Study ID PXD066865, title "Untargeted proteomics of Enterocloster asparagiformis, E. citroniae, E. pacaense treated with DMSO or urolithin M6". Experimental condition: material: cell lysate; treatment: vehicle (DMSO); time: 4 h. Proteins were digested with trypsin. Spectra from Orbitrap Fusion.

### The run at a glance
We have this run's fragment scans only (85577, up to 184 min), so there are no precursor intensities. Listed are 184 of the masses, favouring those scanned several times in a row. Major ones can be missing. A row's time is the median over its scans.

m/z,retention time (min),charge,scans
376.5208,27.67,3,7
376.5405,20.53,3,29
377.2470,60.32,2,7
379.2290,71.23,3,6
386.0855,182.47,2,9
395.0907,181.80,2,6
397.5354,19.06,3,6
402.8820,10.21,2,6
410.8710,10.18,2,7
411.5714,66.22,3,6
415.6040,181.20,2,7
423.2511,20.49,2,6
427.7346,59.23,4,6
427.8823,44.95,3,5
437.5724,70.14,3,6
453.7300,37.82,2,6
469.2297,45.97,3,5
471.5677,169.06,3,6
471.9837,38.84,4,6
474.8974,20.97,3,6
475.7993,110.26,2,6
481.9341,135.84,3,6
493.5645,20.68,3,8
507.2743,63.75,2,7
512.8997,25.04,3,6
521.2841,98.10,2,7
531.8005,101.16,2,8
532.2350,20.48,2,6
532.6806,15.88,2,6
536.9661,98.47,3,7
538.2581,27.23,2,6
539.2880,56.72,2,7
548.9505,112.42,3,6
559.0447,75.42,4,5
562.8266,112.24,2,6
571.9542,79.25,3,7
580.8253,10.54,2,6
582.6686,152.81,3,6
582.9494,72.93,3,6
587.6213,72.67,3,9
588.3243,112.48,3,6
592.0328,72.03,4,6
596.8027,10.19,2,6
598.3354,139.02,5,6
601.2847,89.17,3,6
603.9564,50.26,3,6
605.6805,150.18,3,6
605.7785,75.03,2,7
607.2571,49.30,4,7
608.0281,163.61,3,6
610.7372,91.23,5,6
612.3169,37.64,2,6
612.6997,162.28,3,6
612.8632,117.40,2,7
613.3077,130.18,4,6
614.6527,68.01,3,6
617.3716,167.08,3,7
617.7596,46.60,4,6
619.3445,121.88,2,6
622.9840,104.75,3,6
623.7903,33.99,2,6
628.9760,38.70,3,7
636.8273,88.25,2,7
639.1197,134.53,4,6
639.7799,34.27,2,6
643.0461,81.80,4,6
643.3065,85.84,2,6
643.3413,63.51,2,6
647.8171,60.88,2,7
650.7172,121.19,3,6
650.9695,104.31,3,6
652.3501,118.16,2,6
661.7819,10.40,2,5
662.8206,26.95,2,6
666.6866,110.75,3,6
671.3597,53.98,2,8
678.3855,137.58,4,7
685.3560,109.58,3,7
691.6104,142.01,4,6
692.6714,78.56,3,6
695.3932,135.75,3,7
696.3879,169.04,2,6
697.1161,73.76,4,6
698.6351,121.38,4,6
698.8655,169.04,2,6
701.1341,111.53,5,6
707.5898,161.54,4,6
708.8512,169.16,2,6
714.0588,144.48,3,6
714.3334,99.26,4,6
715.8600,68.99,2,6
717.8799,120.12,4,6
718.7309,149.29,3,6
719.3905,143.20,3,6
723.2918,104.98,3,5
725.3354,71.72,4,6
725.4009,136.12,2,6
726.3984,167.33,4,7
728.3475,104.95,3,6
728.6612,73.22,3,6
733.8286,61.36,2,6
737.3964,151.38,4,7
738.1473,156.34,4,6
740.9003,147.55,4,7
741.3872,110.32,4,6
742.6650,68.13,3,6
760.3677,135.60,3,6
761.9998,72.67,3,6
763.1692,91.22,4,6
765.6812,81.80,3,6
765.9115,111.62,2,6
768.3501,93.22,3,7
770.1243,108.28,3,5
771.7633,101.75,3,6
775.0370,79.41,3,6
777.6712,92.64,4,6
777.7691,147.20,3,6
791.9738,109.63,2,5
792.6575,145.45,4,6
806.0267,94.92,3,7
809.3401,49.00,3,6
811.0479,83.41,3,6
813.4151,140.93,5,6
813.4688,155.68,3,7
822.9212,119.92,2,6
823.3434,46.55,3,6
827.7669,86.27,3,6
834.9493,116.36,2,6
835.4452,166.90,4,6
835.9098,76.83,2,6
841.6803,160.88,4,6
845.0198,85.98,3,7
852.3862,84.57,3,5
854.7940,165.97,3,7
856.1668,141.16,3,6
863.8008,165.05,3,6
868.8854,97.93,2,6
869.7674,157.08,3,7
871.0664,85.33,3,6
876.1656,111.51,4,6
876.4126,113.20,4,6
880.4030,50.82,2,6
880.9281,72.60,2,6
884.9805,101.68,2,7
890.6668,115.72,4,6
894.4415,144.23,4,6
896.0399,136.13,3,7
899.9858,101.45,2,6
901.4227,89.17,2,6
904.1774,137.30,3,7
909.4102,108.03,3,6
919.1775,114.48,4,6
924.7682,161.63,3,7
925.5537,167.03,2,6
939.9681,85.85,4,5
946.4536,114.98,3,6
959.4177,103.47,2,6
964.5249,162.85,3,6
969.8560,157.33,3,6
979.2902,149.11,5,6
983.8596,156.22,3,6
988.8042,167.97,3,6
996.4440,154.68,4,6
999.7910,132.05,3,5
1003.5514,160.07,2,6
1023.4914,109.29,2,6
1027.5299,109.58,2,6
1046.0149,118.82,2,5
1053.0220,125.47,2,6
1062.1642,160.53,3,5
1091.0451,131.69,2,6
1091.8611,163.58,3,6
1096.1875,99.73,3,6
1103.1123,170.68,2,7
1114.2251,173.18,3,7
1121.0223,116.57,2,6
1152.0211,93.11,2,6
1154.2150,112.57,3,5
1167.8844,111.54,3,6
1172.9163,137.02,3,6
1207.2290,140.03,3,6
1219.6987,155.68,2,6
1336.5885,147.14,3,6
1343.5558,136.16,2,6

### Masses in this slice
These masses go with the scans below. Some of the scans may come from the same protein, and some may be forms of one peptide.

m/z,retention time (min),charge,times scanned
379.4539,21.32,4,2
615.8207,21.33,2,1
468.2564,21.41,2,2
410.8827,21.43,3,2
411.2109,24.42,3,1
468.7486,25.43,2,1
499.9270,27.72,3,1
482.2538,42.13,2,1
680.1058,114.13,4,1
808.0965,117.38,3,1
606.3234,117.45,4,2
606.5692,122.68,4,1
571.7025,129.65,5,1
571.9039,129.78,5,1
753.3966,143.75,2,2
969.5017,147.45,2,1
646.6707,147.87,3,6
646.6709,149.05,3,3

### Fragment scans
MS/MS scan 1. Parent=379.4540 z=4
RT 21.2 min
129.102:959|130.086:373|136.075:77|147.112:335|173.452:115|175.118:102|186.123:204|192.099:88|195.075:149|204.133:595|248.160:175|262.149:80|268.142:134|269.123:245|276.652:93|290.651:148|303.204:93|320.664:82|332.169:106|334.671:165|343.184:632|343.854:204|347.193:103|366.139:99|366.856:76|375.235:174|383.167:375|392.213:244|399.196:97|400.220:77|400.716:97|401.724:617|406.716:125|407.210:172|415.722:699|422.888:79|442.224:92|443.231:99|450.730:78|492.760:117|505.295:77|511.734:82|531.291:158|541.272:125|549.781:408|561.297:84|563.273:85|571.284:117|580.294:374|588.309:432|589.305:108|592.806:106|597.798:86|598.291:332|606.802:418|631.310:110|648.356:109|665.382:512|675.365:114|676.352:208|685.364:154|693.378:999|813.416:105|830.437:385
Call: QRGTHIHPGNNVGK
Conf.: high, 99%
Labelled peaks: 129.102 (y1-H2O) | 130.086 (y1-NH3) | 147.112 (y1) | 186.123 (y2-H2O) | 204.133 (y2) | 268.142 (b2-NH3) | 269.123 (internal-PGN) | 290.651 (b5^2+) | 303.204 (y3) | 334.671 (y7-NH3^2+) | 343.184 (y7^2+) | 347.193 (b6^2+) | 366.856 (b10^3+) | 383.167 (internal-PGNN) | 400.220 (y4-NH3) | 406.716 (b7-H2O^2+) | 407.210 (b7-NH3^2+) | 415.722 (b7^2+) | 443.231 (b4) | 492.760 (b9^2+) | 531.291 (y5) | 541.272 (b10-NH3^2+) | 549.781 (b10^2+) | 563.273 (b5-NH3) | 571.284 (y6-NH3) | 580.294 (b5) | 588.309 (y6) | 597.798 (b11-H2O^2+) | 598.291 (b11-NH3^2+) | 606.802 (b11^2+) | 665.382 (a6) | 675.365 (b6-H2O) | 676.352 (b6-NH3) | 685.364 (y7) | 693.378 (b6) | 813.416 (b7-NH3) | 830.437 (b7)

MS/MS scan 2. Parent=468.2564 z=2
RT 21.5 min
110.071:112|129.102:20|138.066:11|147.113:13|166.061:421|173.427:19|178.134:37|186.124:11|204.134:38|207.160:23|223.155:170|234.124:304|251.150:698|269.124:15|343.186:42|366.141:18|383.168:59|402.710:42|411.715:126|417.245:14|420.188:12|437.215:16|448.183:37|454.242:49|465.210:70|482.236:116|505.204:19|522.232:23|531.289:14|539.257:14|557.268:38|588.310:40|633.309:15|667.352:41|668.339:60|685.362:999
Against scan 1, the neutral mass is about 579.29 Da lighter. The peaks in common include that scan's y1, y2, y5, y6, y7 and y7^2+. Shifted by that mass: scan 1's b7 to 251.150 (b2 here).
Call: IHPGNNVGK
Conf.: high, 99%
Labelled peaks: 110.071 (immonium H) | 129.102 (y1-H2O) | 147.113 (y1) | 186.124 (y2-H2O) | 204.134 (y2) | 223.155 (a2) | 251.150 (b2) | 269.124 (internal-PGN) | 343.186 (y7^2+) | 383.168 (internal-PGNN) | 411.715 (y8^2+) | 417.245 (y4) | 482.236 (internal-PGNNV) | 531.289 (y5) | 539.257 (internal-PGNNVG) | 588.310 (y6) | 633.309 (b6) | 668.339 (y7-NH3) | 685.362 (y7)

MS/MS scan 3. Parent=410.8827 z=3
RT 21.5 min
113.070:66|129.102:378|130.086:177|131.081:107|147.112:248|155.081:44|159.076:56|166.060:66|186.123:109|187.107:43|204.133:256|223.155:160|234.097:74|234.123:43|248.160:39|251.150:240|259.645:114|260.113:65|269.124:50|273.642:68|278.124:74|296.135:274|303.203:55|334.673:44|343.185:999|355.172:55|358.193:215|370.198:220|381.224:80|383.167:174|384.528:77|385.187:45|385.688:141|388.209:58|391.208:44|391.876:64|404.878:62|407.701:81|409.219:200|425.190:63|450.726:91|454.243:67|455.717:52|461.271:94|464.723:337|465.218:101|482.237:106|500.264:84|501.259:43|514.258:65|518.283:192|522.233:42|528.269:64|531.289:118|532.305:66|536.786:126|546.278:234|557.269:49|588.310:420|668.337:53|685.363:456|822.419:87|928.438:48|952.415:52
Against scan 1, this peptide measures about 284.16 Da lighter. Shared peaks include that scan's y1, y2, y3, y5, y6, y7 and y7^2+. Moved by the same mass, divided by the ion's charge: that scan's b4 to 159.076 (b2 here), b5 to 296.135 (b3 here), b6 to 409.219 (b4 here), b7 to 546.278 (b5 here), b7^2+ to 273.642 (b5^2+ here).
Call: GTHIHPGNNVGK
Conf.: high, 99%
Labelled peaks: 129.102 (y1-H2O) | 130.086 (y1-NH3) | 131.081 (a2) | 147.112 (y1) | 155.081 (internal-PG) | 159.076 (b2) | 186.123 (y2-H2O) | 187.107 (y2-NH3) | 204.133 (y2) | 223.155 (internal-HI-CO) | 251.150 (internal-HI) | 269.124 (internal-PGN) | 273.642 (b5^2+) | 278.124 (b3-H2O) | 296.135 (b3) | 303.203 (y3) | 334.673 (y7-NH3^2+) | 343.185 (y7^2+) | 358.193 (y10^3+) | 381.224 (a4) | 383.167 (internal-PGNN) | 388.209 (internal-HIH) | 391.208 (b4-H2O) | 391.876 (y11^3+) | 404.878 (precursor-H2O^3+) | 407.701 (b8^2+) | 409.219 (b4) | 455.717 (b9-H2O^2+) | 464.723 (b9^2+) | 482.237 (internal-PGNNV) | 514.258 (b10^2+) | 518.283 (a5) | 528.269 (b5-H2O) | 531.289 (y5) | 536.786 (y10^2+) | 546.278 (b5) | 588.310 (y6) | 668.337 (y7-NH3) | 685.363 (y7) | 822.419 (y8) | 928.438 (b9)

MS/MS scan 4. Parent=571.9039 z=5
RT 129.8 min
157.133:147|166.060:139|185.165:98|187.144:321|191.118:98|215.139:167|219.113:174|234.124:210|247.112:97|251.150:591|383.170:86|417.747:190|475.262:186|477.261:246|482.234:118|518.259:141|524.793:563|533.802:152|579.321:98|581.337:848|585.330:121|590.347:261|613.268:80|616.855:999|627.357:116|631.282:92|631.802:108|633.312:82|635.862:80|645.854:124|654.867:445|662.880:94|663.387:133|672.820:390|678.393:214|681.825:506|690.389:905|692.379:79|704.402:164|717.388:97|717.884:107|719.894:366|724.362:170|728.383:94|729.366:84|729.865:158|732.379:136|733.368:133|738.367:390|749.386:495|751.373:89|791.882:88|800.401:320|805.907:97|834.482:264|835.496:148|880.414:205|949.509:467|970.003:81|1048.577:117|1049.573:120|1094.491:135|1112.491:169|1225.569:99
Call: IHPGNNVGKGGDDTLFALVDGVVKFER picked at isotope +1
Conf.: fairly high, 90%
Labelled peaks: 187.144 (internal-TL-CO) | 191.118 (internal-FA-CO) | 215.139 (internal-TL) | 219.113 (internal-FA) | 251.150 (b2) | 383.170 (internal-PGNN) | 417.747 (y7^2+) | 475.262 (y8^2+) | 482.234 (internal-PGNNV) | 524.793 (y9^2+) | 579.321 (y4) | 581.337 (y10^2+) | 616.855 (y11^2+) | 633.312 (b6) | 672.820 (b14-H2O^2+) | 678.393 (y5) | 681.825 (b14^2+) | 690.389 (y12^2+) | 729.366 (b15-H2O^2+) | 729.865 (b15-H2O^2+ iso1) | 732.379 (b7) | 738.367 (b15^2+) | 834.482 (y7) | 949.509 (y8) | 1048.577 (y9) | 1049.573 (y9 iso1)

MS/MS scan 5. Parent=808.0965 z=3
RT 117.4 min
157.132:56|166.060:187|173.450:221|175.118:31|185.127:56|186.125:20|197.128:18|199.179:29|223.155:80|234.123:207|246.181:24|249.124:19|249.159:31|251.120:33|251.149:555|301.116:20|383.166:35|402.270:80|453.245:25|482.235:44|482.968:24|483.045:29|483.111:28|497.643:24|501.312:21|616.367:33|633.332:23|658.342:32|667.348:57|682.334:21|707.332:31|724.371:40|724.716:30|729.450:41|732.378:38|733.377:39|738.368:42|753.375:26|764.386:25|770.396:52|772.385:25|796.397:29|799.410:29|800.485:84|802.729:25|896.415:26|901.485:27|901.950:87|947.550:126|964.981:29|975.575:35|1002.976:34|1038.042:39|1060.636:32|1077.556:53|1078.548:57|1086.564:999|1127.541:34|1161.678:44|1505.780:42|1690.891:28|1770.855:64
Against scan 2, this peptide measures about 1486.77 Da heavier. Recurring here: that scan's b2. Shifted by that mass, divided by the ion's charge: that scan's y2 to 1690.891 (y17 here), y7^2+ to 1086.564 (y22^2+ here).
Call: IHPGNNVGKGGDDTLFALVDGVVK
Conf.: high, 99%
Labelled peaks: 157.132 (internal-AL-CO) | 185.127 (internal-AL) | 223.155 (a2) | 246.181 (y2) | 251.149 (b2) | 383.166 (internal-PGNN) | 402.270 (y4) | 482.235 (internal-PGNNV) | 616.367 (y6) | 724.716 (y22^3+) | 729.450 (y7) | 732.378 (b7) | 738.368 (b15^2+) | 770.396 (y23^3+) | 800.485 (y8) | 947.550 (y9) | 1038.042 (y21^2+) | 1060.636 (y10) | 1077.556 (y22-H2O^2+) | 1086.564 (y22^2+) | 1161.678 (y11) | 1505.780 (y15) | 1690.891 (y17)

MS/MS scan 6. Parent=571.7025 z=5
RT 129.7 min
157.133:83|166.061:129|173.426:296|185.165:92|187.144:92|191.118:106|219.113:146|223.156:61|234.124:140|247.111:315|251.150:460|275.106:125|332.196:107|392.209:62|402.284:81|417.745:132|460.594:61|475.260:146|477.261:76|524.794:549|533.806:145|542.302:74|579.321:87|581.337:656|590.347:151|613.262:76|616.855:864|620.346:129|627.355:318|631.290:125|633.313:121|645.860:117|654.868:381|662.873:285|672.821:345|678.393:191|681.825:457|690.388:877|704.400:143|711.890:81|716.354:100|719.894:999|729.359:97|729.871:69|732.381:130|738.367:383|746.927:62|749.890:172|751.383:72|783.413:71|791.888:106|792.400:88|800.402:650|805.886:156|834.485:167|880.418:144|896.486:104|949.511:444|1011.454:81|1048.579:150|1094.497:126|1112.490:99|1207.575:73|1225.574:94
Compared with scan 5, this peptide measures about 432.21 Da heavier. Shared peaks include that scan's b2, b7 and b15^2+. Shifted by that mass: scan 5's y2 to 678.393 (y5 here), y4 to 834.485 (y7 here), y6 to 1048.579 (y9 here).
Call: IHPGNNVGKGGDDTLFALVDGVVKFER
Conf.: high, 99%
Labelled peaks: 191.118 (internal-FA-CO) | 219.113 (internal-FA) | 223.156 (a2) | 251.150 (b2) | 332.196 (internal-LFA) | 417.745 (y7^2+) | 460.594 (y12^3+) | 475.260 (y8^2+) | 524.794 (y9^2+) | 579.321 (y4) | 581.337 (y10^2+) | 616.855 (y11^2+) | 633.313 (b6) | 672.821 (b14-H2O^2+) | 678.393 (y5) | 681.825 (b14^2+) | 690.388 (y12^2+) | 729.359 (b15-H2O^2+) | 732.381 (b7) | 738.367 (b15^2+) | 746.927 (y13^2+) | 834.485 (y7) | 949.511 (y8) | 1048.579 (y9)

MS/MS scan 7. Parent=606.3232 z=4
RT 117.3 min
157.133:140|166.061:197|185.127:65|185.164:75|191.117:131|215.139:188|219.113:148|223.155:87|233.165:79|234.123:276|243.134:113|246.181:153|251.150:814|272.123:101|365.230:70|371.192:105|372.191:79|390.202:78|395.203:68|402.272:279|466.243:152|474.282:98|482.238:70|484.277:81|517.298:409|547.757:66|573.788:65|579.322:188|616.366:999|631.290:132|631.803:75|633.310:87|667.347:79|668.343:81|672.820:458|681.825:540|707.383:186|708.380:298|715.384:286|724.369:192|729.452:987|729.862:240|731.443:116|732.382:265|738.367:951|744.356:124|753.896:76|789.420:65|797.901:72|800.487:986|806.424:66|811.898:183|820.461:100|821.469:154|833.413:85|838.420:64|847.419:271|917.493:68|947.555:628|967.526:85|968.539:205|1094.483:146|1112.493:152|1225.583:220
The same neutral mass as scan 5, at another charge and at about the same time. Shared peaks include scan 5's b7, b15^2+, y2, y4, y6, y7, y8 and y9.
Call: IHPGNNVGKGGDDTLFALVDGVVK
Conf.: high, 99%
Labelled peaks: 157.133 (internal-AL-CO) | 185.127 (internal-AL) | 191.117 (internal-FA-CO) | 215.139 (internal-TL) | 219.113 (internal-FA) | 223.155 (a2) | 246.181 (y2) | 251.150 (b2) | 272.123 (internal-VDG) | 365.230 (y7^2+) | 371.192 (internal-VDGV) | 395.203 (b8^2+) | 402.272 (y4) | 474.282 (y9^2+) | 482.238 (internal-PGNNV) | 517.298 (y5) | 573.788 (b12^2+) | 616.366 (y6) | 633.310 (b6) | 672.820 (b14-H2O^2+) | 681.825 (b14^2+) | 729.452 (y7) | 732.382 (b7) | 738.367 (b15^2+) | 800.487 (y8) | 811.898 (b16^2+) | 838.420 (b17-H2O^2+) | 847.419 (b17^2+) | 917.493 (b9) | 947.555 (y9)
Another precursor seems to contribute: ELFLQIAYGR/2 at m/z 605.33, with 243.134 (b2) | 390.202 (b3) | 466.243 (y4) | 579.322 (y5) | 707.383 (y6)

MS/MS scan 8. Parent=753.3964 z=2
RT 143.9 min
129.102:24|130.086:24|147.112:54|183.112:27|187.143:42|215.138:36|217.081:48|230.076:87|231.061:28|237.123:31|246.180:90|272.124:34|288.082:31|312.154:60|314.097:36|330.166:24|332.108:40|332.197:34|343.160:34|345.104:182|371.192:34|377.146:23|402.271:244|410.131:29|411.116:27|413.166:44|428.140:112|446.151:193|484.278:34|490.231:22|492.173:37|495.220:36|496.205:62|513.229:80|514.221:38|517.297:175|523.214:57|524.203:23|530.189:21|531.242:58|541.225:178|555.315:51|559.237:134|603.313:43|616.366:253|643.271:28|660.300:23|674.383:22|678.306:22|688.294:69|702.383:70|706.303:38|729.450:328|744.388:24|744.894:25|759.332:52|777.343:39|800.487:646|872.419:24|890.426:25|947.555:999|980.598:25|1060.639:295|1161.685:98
Compared with scan 7, this peptide measures about 916.49 Da lighter. Recurring here: scan 7's y2, y4, y5, y6, y7, y8 and y9.
Call: GGDDTLFALVDGVVK
Conf.: high, 99%
Labelled peaks: 129.102 (y1-H2O) | 130.086 (y1-NH3) | 147.112 (y1) | 187.143 (internal-TL-CO) | 215.138 (internal-TL) | 217.081 (internal-DT) | 230.076 (b3) | 231.061 (internal-DD) | 246.180 (y2) | 272.124 (internal-VDG) | 288.082 (internal-GDD) | 312.154 (internal-DTL-H2O) | 314.097 (internal-DDT-H2O) | 330.166 (internal-DTL) | 332.108 (internal-DDT) | 332.197 (internal-LFA) | 345.104 (b4) | 371.192 (internal-VDGV) | 402.271 (y4) | 428.140 (b5-H2O) | 446.151 (b5) | 517.297 (y5) | 531.242 (a6) | 541.225 (b6-H2O) | 559.237 (b6) | 616.366 (y6) | 678.306 (a7) | 688.294 (b7-H2O) | 706.303 (b7) | 729.450 (y7) | 744.388 (precursor-H2O^2+) | 744.894 (precursor-H2O^2+ iso1) | 759.332 (b8-H2O) | 777.343 (b8) | 800.487 (y8) | 872.419 (b9-H2O) | 890.426 (b9) | 947.555 (y9) | 1060.639 (y10) | 1161.685 (y11)

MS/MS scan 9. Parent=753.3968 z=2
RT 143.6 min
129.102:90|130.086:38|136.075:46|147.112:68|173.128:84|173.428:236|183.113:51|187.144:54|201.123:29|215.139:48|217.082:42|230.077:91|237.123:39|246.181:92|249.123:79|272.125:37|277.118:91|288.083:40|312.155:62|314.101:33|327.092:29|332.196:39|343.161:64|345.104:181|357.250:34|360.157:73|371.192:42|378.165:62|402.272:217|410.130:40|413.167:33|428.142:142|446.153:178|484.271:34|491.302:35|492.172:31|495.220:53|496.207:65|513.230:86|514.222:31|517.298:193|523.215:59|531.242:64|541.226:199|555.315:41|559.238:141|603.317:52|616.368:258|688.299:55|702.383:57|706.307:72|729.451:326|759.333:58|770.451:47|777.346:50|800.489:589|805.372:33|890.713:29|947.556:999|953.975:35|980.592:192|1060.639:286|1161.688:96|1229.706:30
Same precursor as scan 8 and at about the same time. Shared peaks include that scan's y4, y5, y6, y7, y8, y9, y10 and y11.
Call: GGDDTLFALVDGVVK
Conf.: high, 99%
Labelled peaks: 129.102 (y1-H2O) | 130.086 (y1-NH3) | 147.112 (y1) | 187.144 (internal-TL-CO) | 215.139 (internal-TL) | 217.082 (internal-DT) | 230.077 (b3) | 246.181 (y2) | 272.125 (internal-VDG) | 288.083 (internal-GDD) | 327.092 (b4-H2O) | 332.196 (internal-LFA) | 345.104 (b4) | 371.192 (internal-VDGV) | 402.272 (y4) | 428.142 (b5-H2O) | 446.153 (b5) | 517.298 (y5) | 531.242 (a6) | 541.226 (b6-H2O) | 559.238 (b6) | 616.368 (y6) | 688.299 (b7-H2O) | 706.307 (b7) | 729.451 (y7) | 759.333 (b8-H2O) | 777.346 (b8) | 800.489 (y8) | 947.556 (y9) | 1060.639 (y10) | 1161.688 (y11)

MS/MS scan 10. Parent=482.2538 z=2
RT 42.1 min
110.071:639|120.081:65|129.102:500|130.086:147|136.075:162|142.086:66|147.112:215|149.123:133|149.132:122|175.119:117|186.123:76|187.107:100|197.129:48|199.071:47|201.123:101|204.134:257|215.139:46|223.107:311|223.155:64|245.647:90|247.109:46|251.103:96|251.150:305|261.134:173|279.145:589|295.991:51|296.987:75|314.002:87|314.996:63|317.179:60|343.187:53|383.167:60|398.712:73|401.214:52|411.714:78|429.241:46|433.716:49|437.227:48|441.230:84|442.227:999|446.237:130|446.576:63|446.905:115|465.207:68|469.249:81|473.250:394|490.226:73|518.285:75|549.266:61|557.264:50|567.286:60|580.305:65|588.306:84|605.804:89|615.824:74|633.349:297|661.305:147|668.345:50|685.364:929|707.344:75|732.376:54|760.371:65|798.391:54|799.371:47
Compared with scan 2, this peptide measures about 27.99 Da heavier. Shared peaks include scan 2's y1, y2, y6, y7, y7^2+ and y8^2+. Shifted by that mass: that scan's b2 to 279.145, b6 to 661.305.
Call: [Formyl]-IHPGNNVGK
Conf.: fairly high, 85%
Labelled peaks: 110.071 (immonium H) | 129.102 (y1-H2O) | 130.086 (y1-NH3) | 142.086 (b1) | 147.112 (y1) | 186.123 (y2-H2O) | 187.107 (y2-NH3) | 204.134 (y2) | 251.150 (a2) | 261.134 (b2-H2O) | 279.145 (b2) | 343.187 (y7^2+) | 383.167 (internal-PGNN) | 411.714 (y8^2+) | 473.250 (precursor-H2O^2+) | 588.306 (y6) | 661.305 (b6) | 685.364 (y7) | 732.376 (a7) | 760.371 (b7)

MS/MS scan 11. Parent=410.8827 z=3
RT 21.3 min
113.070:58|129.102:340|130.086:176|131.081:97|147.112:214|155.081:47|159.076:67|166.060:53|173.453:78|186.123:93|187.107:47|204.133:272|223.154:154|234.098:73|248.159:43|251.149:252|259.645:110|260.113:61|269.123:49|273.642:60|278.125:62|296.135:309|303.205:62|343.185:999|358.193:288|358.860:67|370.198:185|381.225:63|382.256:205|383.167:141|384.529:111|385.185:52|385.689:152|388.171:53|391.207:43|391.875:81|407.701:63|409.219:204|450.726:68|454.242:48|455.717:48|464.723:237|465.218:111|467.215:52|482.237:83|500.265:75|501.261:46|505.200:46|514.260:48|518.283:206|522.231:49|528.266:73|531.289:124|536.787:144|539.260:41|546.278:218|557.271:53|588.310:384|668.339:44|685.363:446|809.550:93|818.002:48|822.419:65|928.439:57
Same precursor as scan 3 and at about the same time. Recurring here: scan 3's y5, y6, y7, y7^2+, y8, y10^2+, y10^3+ and y11^3+.
Call: GTHIHPGNNVGK
Conf.: high, 99%
Labelled peaks: 129.102 (y1-H2O) | 130.086 (y1-NH3) | 131.081 (a2) | 147.112 (y1) | 155.081 (internal-PG) | 159.076 (b2) | 186.123 (y2-H2O) | 187.107 (y2-NH3) | 204.133 (y2) | 223.154 (internal-HI-CO) | 251.149 (internal-HI) | 269.123 (internal-PGN) | 273.642 (b5^2+) | 278.125 (b3-H2O) | 296.135 (b3) | 303.205 (y3) | 343.185 (y7^2+) | 358.193 (y10^3+) | 381.225 (a4) | 383.167 (internal-PGNN) | 385.185 (internal-GNNV) | 391.207 (b4-H2O) | 391.875 (y11^3+) | 407.701 (b8^2+) | 409.219 (b4) | 455.717 (b9-H2O^2+) | 464.723 (b9^2+) | 482.237 (internal-PGNNV) | 514.260 (b10^2+) | 518.283 (a5) | 528.266 (b5-H2O) | 531.289 (y5) | 536.787 (y10^2+) | 539.260 (internal-PGNNVG) | 546.278 (b5) | 588.310 (y6) | 668.339 (y7-NH3) | 685.363 (y7) | 822.419 (y8) | 928.439 (b9)

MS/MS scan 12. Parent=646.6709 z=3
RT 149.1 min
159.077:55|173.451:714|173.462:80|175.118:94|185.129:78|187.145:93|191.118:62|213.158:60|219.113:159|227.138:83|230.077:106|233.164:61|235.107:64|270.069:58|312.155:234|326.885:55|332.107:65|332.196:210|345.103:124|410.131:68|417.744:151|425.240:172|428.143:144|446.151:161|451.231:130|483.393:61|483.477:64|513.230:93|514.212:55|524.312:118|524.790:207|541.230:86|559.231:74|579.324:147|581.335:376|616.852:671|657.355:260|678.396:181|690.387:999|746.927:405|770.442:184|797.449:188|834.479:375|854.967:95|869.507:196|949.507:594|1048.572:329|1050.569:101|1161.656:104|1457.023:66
Against scan 9, this peptide measures about 432.21 Da heavier. Shared peaks include scan 9's b3, b4, b5 and b6. Shifted by that mass: scan 9's y1 to 579.324 (y4 here), y2 to 678.396 (y5 here), y4 to 834.479 (y7 here), y5 to 949.507 (y8 here), y6 to 1048.572 (y9 here).
Call: GGDDTLFALVDGVVKFER
Conf.: high, 99%
Labelled peaks: 175.118 (y1) | 185.129 (internal-AL) | 191.118 (internal-FA-CO) | 213.158 (internal-LV) | 219.113 (internal-FA) | 230.077 (b3) | 332.107 (internal-DDT) | 332.196 (internal-LFA) | 345.103 (b4) | 417.744 (y7^2+) | 428.143 (b5-H2O) | 446.151 (b5) | 451.231 (y3) | 524.790 (y9^2+) | 541.230 (b6-H2O) | 559.231 (b6) | 579.324 (y4) | 581.335 (y10^2+) | 616.852 (y11^2+) | 678.396 (y5) | 690.387 (y12^2+) | 746.927 (y13^2+) | 797.449 (y14^2+) | 834.479 (y7) | 854.967 (y15^2+) | 949.507 (y8) | 1048.572 (y9) | 1161.656 (y10)

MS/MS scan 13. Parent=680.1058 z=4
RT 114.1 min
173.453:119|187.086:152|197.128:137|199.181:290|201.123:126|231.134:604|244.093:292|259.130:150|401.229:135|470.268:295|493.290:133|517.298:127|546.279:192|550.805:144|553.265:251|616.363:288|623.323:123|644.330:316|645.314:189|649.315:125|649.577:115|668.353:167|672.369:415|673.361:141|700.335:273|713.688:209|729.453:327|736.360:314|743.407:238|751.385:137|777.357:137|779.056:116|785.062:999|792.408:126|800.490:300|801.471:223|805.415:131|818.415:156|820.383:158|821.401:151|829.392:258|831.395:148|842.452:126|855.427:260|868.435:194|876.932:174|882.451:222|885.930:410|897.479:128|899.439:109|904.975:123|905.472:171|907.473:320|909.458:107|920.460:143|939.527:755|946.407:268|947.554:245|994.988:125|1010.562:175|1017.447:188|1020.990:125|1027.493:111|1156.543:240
Compared with scan 5, the neutral mass is about 295.13 Da heavier. The peaks in common include scan 5's y6, y7, y8 and y9. Shifted by that mass, divided by the ion's charge: scan 5's b2 to 546.279 (b5 here), b7 to 1027.493 (b10 here), b15^2+ to 885.930 (b18^2+ here).
Call: GTHIHPGNNVGKGGDDTLFALVDGVVK
Conf.: fairly high, 90%
Labelled peaks: 517.298 (y5) | 546.279 (b5) | 553.265 (b17^3+) | 616.363 (y6) | 673.361 (y20^3+) | 729.453 (y7) | 800.490 (y8) | 820.383 (b17-H2O^2+) | 829.392 (b17^2+) | 876.932 (b18-H2O^2+) | 885.930 (b18^2+) | 947.554 (y9) | 994.988 (b20^2+) | 1027.493 (b10)

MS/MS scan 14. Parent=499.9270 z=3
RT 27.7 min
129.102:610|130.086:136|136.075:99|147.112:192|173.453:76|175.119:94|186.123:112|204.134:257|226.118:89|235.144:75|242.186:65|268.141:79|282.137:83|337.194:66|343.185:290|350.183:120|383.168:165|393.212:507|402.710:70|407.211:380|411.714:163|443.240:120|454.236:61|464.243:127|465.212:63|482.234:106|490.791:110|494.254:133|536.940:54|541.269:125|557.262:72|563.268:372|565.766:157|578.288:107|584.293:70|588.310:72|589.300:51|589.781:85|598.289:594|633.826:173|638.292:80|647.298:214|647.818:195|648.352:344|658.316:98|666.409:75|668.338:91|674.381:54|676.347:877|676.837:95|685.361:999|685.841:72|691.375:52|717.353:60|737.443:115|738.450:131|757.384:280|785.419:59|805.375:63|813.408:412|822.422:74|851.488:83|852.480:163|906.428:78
Relative to scan 1, this peptide measures about 17.03 Da lighter. Recurring here: scan 1's y1, y2, y6, y7 and y7^2+. Shifted by that mass, divided by the ion's charge: scan 1's b5 to 563.268, b5^2+ to 282.137, b6 to 676.347, b7 to 813.408, b7^2+ to 407.211.
Call: [Gln->pyro-Glu]-QRGTHIHPGNNVGK
Conf.: high, 99%
Labelled peaks: 129.102 (y1-H2O) | 130.086 (y1-NH3) | 147.112 (y1) | 186.123 (y2-H2O) | 204.134 (y2) | 268.141 (b2) | 282.137 (b5^2+) | 343.185 (y7^2+) | 383.168 (internal-PGNN) | 407.211 (b7^2+) | 411.714 (y8^2+) | 482.234 (internal-PGNNV) | 494.254 (precursor-NH3^3+) | 541.269 (b10^2+) | 563.268 (b5) | 588.310 (y6) | 589.781 (b11-NH3^2+) | 598.289 (b11^2+) | 647.818 (b12^2+) | 648.352 (a6) | 668.338 (y7-NH3) | 676.347 (b6) | 685.361 (y7) | 785.419 (a7) | 813.408 (b7) | 822.422 (y8)

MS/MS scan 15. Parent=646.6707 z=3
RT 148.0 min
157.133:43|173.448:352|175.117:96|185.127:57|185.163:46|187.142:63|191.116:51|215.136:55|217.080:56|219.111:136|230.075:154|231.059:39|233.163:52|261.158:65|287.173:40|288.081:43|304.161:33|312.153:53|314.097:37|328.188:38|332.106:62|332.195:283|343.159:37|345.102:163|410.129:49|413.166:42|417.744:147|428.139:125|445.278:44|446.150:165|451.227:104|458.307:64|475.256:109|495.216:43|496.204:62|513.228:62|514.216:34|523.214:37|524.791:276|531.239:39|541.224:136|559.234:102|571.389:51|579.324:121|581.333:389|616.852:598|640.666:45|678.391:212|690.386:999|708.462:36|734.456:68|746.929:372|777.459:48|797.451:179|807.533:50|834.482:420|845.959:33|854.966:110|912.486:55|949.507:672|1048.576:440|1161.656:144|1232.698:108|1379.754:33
Same precursor as scan 12. Recurring here: that scan's y9^2+, y10, y10^2+, y11^2+, y12^2+, y13^2+, y14^2+ and y15^2+.
Call: GGDDTLFALVDGVVKFER
Conf.: high, 99%
Labelled peaks: 157.133 (internal-AL-CO) | 175.117 (y1) | 185.127 (internal-AL) | 187.142 (internal-TL-CO) | 191.116 (internal-FA-CO) | 215.136 (internal-TL) | 217.080 (internal-DT) | 219.111 (internal-FA) | 230.075 (b3) | 231.059 (internal-DD) | 233.163 (internal-LF-CO) | 261.158 (internal-LF) | 288.081 (internal-GDD) | 304.161 (y2) | 314.097 (internal-DDT-H2O) | 328.188 (internal-LVD) | 332.106 (internal-DDT) | 332.195 (internal-LFA) | 345.102 (b4) | 417.744 (y7^2+) | 428.139 (b5-H2O) | 445.278 (internal-LFAL) | 446.150 (b5) | 451.227 (y3) | 475.256 (y8^2+) | 524.791 (y9^2+) | 531.239 (a6) | 541.224 (b6-H2O) | 559.234 (b6) | 579.324 (y4) | 581.333 (y10^2+) | 616.852 (y11^2+) | 640.666 (precursor-H2O^3+) | 678.391 (y5) | 690.386 (y12^2+) | 746.929 (y13^2+) | 777.459 (y6) | 797.451 (y14^2+) | 834.482 (y7) | 845.959 (y15-H2O^2+) | 854.966 (y15^2+) | 912.486 (y16^2+) | 949.507 (y8) | 1048.576 (y9) | 1161.656 (y10) | 1232.698 (y11) | 1379.754 (y12)

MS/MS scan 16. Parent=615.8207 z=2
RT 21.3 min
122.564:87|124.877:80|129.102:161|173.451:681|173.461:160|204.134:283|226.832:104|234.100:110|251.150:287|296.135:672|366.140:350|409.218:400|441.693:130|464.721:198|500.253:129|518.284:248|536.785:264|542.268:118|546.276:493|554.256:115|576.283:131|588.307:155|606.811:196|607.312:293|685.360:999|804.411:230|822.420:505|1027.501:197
Same neutral mass as scan 3, in a different charge state and at about the same time. Shared peaks include that scan's b4, b5, b9^2+, y2, y6, y7, y8 and y10^2+.
Call: GTHIHPGNNVGK
Conf.: high, 99%
Labelled peaks: 129.102 (y1-H2O) | 204.134 (y2) | 251.150 (internal-HI) | 296.135 (b3) | 409.218 (b4) | 464.721 (b9^2+) | 518.284 (a5) | 536.785 (y10^2+) | 546.276 (b5) | 588.307 (y6) | 606.811 (precursor-H2O^2+) | 607.312 (precursor-H2O^2+ iso1) | 685.360 (y7) | 822.420 (y8) | 1027.501 (b10)

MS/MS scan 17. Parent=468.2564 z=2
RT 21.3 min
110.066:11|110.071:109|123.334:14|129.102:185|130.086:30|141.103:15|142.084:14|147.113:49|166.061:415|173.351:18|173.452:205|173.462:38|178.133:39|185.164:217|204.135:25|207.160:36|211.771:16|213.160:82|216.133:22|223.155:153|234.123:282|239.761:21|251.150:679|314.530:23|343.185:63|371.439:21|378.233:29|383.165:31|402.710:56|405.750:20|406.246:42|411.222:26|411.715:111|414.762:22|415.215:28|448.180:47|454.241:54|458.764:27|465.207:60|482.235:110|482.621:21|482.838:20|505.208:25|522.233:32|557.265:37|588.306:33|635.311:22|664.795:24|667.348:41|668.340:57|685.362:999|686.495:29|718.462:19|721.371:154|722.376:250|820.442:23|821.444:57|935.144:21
The same precursor as scan 2 and at about the same time. The peaks in common include scan 2's b2, y1, y2, y6, y7, y7^2+ and y8^2+.
Call: IHPGNNVGK
Conf.: high, 98%
Labelled peaks: 110.071 (immonium H) | 129.102 (y1-H2O) | 130.086 (y1-NH3) | 147.113 (y1) | 204.135 (y2) | 223.155 (a2) | 251.150 (b2) | 343.185 (y7^2+) | 383.165 (internal-PGNN) | 411.715 (y8^2+) | 482.235 (internal-PGNNV) | 588.306 (y6) | 668.340 (y7-NH3) | 685.362 (y7)

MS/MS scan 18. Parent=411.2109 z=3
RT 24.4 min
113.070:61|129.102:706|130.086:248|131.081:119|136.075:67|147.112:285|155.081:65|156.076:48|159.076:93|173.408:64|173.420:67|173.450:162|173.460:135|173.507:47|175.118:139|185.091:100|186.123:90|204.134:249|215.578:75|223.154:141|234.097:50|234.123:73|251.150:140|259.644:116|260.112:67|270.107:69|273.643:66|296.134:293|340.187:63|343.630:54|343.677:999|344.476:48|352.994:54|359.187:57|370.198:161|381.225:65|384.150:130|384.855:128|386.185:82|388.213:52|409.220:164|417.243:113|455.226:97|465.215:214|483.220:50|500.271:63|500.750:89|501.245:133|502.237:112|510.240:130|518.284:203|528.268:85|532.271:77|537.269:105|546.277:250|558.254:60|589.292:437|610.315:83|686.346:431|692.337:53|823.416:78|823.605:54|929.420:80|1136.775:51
Against scan 16, this peptide measures about 0.98 Da heavier. Shared peaks include scan 16's b3, b4, b5 and y2. Shifted by that mass, divided by the ion's charge: that scan's b9^2+ to 465.215, y6 to 589.292, y7 to 686.346.
Call: GTHIHPGN[Deamidated]NVGK
Conf.: medium, 80%
Next best: GTHIHPGNN[Deamidated]VGK (very low, 15%)
Labelled peaks for the leading candidate: 129.102 (y1-H2O) | 130.086 (y1-NH3) | 131.081 (a2) | 147.112 (y1) | 155.081 (internal-PG) | 159.076 (b2) | 186.123 (y2-H2O) | 204.134 (y2) | 223.154 (internal-HI-CO) | 251.150 (internal-HI) | 270.107 (internal-PGN[Deamidated]) | 273.643 (b5^2+) | 296.134 (b3) | 343.677 (y7^2+) | 381.225 (a4) | 384.150 (internal-PGN[Deamidated]N) | 409.220 (b4) | 417.243 (y4) | 465.215 (b9^2+) | 483.220 (internal-PGN[Deamidated]NV) | 518.284 (a5) | 528.268 (b5-H2O) | 532.271 (y5) | 546.277 (b5) | 589.292 (y6) | 686.346 (y7) | 929.420 (b9)

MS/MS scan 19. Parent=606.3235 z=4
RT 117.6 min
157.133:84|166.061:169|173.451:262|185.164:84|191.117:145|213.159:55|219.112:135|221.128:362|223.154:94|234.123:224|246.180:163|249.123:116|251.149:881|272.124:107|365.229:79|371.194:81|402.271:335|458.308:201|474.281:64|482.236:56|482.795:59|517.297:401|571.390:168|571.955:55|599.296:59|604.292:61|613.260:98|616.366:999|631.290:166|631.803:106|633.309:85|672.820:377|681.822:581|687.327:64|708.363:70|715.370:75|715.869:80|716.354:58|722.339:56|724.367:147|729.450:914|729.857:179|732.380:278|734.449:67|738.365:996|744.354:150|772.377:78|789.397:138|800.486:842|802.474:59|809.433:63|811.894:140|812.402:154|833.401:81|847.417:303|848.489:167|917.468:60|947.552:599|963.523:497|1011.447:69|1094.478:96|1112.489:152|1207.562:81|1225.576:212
Same precursor as scan 7 and at about the same time. Shared peaks include that scan's y4, y5, y6, y7, y7^2+, y8, y9 and y9^2+.
Call: IHPGNNVGKGGDDTLFALVDGVVK
Conf.: high, 99%
Labelled peaks: 185.164 (internal-LV-CO) | 191.117 (internal-FA-CO) | 213.159 (internal-LV) | 219.112 (internal-FA) | 223.154 (a2) | 246.180 (y2) | 251.149 (b2) | 272.124 (internal-VDG) | 365.229 (y7^2+) | 371.194 (internal-VDGV) | 402.271 (y4) | 474.281 (y9^2+) | 482.236 (internal-PGNNV) | 517.297 (y5) | 616.366 (y6) | 633.309 (b6) | 672.820 (b14-H2O^2+) | 681.822 (b14^2+) | 729.450 (y7) | 729.857 (b15-NH3^2+) | 732.380 (b7) | 738.365 (b15^2+) | 772.377 (b8-NH3) | 789.397 (b8) | 800.486 (y8) | 811.894 (b16^2+) | 812.402 (b16^2+ iso1) | 847.417 (b17^2+) | 947.552 (y9)

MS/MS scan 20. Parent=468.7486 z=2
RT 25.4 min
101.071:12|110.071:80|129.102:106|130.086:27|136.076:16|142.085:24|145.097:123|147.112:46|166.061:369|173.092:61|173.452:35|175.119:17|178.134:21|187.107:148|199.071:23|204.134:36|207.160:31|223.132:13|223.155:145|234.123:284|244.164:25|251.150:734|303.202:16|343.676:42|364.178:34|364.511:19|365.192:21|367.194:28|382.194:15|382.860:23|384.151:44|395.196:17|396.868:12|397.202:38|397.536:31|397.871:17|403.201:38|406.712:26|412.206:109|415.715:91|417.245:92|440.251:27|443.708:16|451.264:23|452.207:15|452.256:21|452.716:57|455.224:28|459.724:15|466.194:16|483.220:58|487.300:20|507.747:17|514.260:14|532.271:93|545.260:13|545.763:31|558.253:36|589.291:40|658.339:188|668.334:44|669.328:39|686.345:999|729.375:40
Compared with scan 2, the neutral mass is about 0.98 Da heavier. Shared peaks include scan 2's b2, y1, y2 and y4. Moved by the same mass, divided by the ion's charge: that scan's y5 to 532.271, y6 to 589.291, y7 to 686.345, y7^2+ to 343.676, y8^2+ to 412.206.
Call: IHPGN[Deamidated]NVGK
Conf.: fairly high, 95%
Labelled peaks: 110.071 (immonium H) | 129.102 (y1-H2O) | 130.086 (y1-NH3) | 147.112 (y1) | 187.107 (y2-NH3) | 204.134 (y2) | 223.155 (a2) | 251.150 (b2) | 303.202 (y3) | 343.676 (y7^2+) | 384.151 (internal-PGN[Deamidated]N) | 412.206 (y8^2+) | 417.245 (y4) | 483.220 (internal-PGN[Deamidated]NV) | 532.271 (y5) | 589.291 (y6) | 686.345 (y7)

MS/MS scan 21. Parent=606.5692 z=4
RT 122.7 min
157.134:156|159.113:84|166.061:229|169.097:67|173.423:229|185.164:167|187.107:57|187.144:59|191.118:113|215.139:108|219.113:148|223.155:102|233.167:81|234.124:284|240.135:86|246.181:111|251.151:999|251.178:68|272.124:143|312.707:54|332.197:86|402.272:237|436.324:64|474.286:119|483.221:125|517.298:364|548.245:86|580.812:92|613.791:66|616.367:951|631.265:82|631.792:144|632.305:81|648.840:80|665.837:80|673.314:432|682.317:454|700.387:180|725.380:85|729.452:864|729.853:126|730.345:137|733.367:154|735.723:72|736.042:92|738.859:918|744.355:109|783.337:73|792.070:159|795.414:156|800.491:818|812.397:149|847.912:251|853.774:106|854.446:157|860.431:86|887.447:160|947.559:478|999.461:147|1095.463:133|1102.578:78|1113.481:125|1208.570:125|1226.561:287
Against scan 5, the neutral mass is about 0.98 Da heavier. Shared peaks include scan 5's b2, y2, y4, y6, y7, y8 and y9. Shifted by that mass, divided by the ion's charge: that scan's b7 to 733.367, b15^2+ to 738.859.
Call: IHPGN[Deamidated]NVGKGGDDTLFALVDGVVK
Conf.: low, 50%
Next best: IHPGNN[Deamidated]VGKGGDDTLFALVDGVVK (very low, 35%)
Labelled peaks for the leading candidate: 187.144 (internal-TL-CO) | 191.118 (internal-FA-CO) | 215.139 (internal-TL) | 219.113 (internal-FA) | 223.155 (a2) | 246.181 (y2) | 251.151 (b2) | 272.124 (internal-VDG) | 332.197 (internal-LFA) | 402.272 (y4) | 474.286 (y9^2+) | 483.221 (internal-PGN[Deamidated]NV) | 517.298 (y5) | 616.367 (y6) | 631.792 (b13^2+) | 673.314 (b14-H2O^2+) | 682.317 (b14^2+) | 729.452 (y7) | 729.853 (b15-H2O^2+) | 730.345 (b15-NH3^2+) | 733.367 (b7) | 738.859 (b15^2+) | 800.491 (y8) | 812.397 (b16^2+) | 847.912 (b17^2+) | 947.559 (y9)

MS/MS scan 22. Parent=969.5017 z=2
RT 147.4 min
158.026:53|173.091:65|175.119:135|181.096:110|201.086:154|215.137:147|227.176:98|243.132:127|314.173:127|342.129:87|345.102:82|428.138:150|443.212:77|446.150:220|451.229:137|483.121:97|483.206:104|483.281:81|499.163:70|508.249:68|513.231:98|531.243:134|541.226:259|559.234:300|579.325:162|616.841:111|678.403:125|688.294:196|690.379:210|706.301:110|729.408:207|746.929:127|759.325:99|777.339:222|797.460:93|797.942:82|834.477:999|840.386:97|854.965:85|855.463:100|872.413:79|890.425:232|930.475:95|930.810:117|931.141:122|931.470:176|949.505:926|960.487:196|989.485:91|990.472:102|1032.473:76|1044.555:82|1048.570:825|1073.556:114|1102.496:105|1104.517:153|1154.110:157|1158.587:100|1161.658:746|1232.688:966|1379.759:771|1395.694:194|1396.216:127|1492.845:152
The same neutral mass as scan 15, in a different charge state. Recurring here: scan 15's y10, y11, y11^2+, y12, y12^2+, y13^2+, y14^2+ and y15^2+.
Call: GGDDTLFALVDGVVKFER
Conf.: high, 99%
Labelled peaks: 175.119 (y1) | 215.137 (internal-TL) | 345.102 (b4) | 428.138 (b5-H2O) | 446.150 (b5) | 451.229 (y3) | 531.243 (a6) | 541.226 (b6-H2O) | 559.234 (b6) | 579.325 (y4) | 616.841 (y11^2+) | 678.403 (y5) | 688.294 (b7-H2O) | 690.379 (y12^2+) | 706.301 (b7) | 746.929 (y13^2+) | 759.325 (b8-H2O) | 777.339 (b8) | 797.460 (y14^2+) | 834.477 (y7) | 854.965 (y15^2+) | 855.463 (y15^2+ iso1) | 872.413 (b9-H2O) | 890.425 (b9) | 949.505 (y8) | 960.487 (precursor-H2O^2+) | 989.485 (b10) | 1048.570 (y9) | 1104.517 (b11) | 1161.658 (y10) | 1232.688 (y11) | 1379.759 (y12) | 1492.845 (y13)

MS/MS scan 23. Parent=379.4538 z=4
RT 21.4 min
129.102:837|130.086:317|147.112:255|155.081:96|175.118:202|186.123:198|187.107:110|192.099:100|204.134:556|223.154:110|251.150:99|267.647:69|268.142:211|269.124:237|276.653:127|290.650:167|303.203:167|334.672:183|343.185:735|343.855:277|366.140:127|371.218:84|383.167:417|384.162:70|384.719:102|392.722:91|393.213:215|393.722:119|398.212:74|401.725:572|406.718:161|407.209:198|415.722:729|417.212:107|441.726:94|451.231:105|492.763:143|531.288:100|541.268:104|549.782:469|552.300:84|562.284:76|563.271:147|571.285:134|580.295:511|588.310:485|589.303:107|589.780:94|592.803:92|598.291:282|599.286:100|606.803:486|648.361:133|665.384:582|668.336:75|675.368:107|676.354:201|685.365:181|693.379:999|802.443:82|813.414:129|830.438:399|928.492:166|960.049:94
Same precursor as scan 1 and at about the same time. The peaks in common include that scan's b11^2+, y1, y2, y3, y5, y6, y7 and y7^2+.
Call: QRGTHIHPGNNVGK
Conf.: high, 99%
Labelled peaks: 129.102 (y1-H2O) | 130.086 (y1-NH3) | 147.112 (y1) | 155.081 (internal-PG) | 186.123 (y2-H2O) | 187.107 (y2-NH3) | 204.134 (y2) | 223.154 (internal-HI-CO) | 251.150 (internal-HI) | 268.142 (b2-NH3) | 269.124 (internal-PGN) | 290.650 (b5^2+) | 303.203 (y3) | 334.672 (y7-NH3^2+) | 343.185 (y7^2+) | 383.167 (internal-PGNN) | 406.718 (b7-H2O^2+) | 407.209 (b7-NH3^2+) | 415.722 (b7^2+) | 492.763 (b9^2+) | 531.288 (y5) | 541.268 (b10-NH3^2+) | 549.782 (b10^2+) | 552.300 (a5) | 562.284 (b5-H2O) | 563.271 (b5-NH3) | 571.285 (y6-NH3) | 580.295 (b5) | 588.310 (y6) | 598.291 (b11-NH3^2+) | 606.803 (b11^2+) | 665.384 (a6) | 668.336 (y7-NH3) | 675.368 (b6-H2O) | 676.354 (b6-NH3) | 685.365 (y7) | 693.379 (b6) | 802.443 (a7) | 813.414 (b7-NH3) | 830.438 (b7)

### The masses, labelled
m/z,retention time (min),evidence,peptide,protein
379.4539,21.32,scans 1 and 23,QRGTHIHPGNNVGK,rpmA
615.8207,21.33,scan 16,GTHIHPGNNVGK,rpmA
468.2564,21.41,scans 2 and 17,IHPGNNVGK,rpmA
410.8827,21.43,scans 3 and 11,GTHIHPGNNVGK,rpmA
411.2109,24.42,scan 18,GTHIHPGN[Deamidated]NVGK (site uncertain),rpmA
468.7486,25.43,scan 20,IHPGN[Deamidated]NVGK,rpmA
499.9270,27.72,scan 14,[Gln->pyro-Glu]-QRGTHIHPGNNVGK,rpmA
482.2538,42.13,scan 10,[Formyl]-IHPGNNVGK,rpmA
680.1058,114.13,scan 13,GTHIHPGNNVGKGGDDTLFALVDGVVK,rpmA
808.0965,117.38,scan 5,IHPGNNVGKGGDDTLFALVDGVVK,rpmA
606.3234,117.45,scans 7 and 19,IHPGNNVGKGGDDTLFALVDGVVK,rpmA
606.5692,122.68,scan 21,IHPGN[Deamidated]NVGKGGDDTLFALVDGVVK (site uncertain),rpmA
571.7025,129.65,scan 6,IHPGNNVGKGGDDTLFALVDGVVKFER,rpmA
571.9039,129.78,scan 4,IHPGNNVGKGGDDTLFALVDGVVKFER picked at isotope +1,rpmA
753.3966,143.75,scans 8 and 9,GGDDTLFALVDGVVK,rpmA
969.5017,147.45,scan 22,GGDDTLFALVDGVVKFER,rpmA
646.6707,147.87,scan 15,GGDDTLFALVDGVVKFER,rpmA
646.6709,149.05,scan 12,GGDDTLFALVDGVVKFER,rpmA

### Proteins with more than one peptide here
- Scans 1, 2, 3, 4, 5, 6, 7, 8, 9, 10, 11, 12, 13, 14, 15, 16, 17, 18, 19, 20, 21, 22 and 23: 8 peptides of Large ribosomal subunit protein bL27 (rpmA, A0A3E2VHM0, Enterocloster citroniae). These scans cover residues 48-79 of its 96 residues.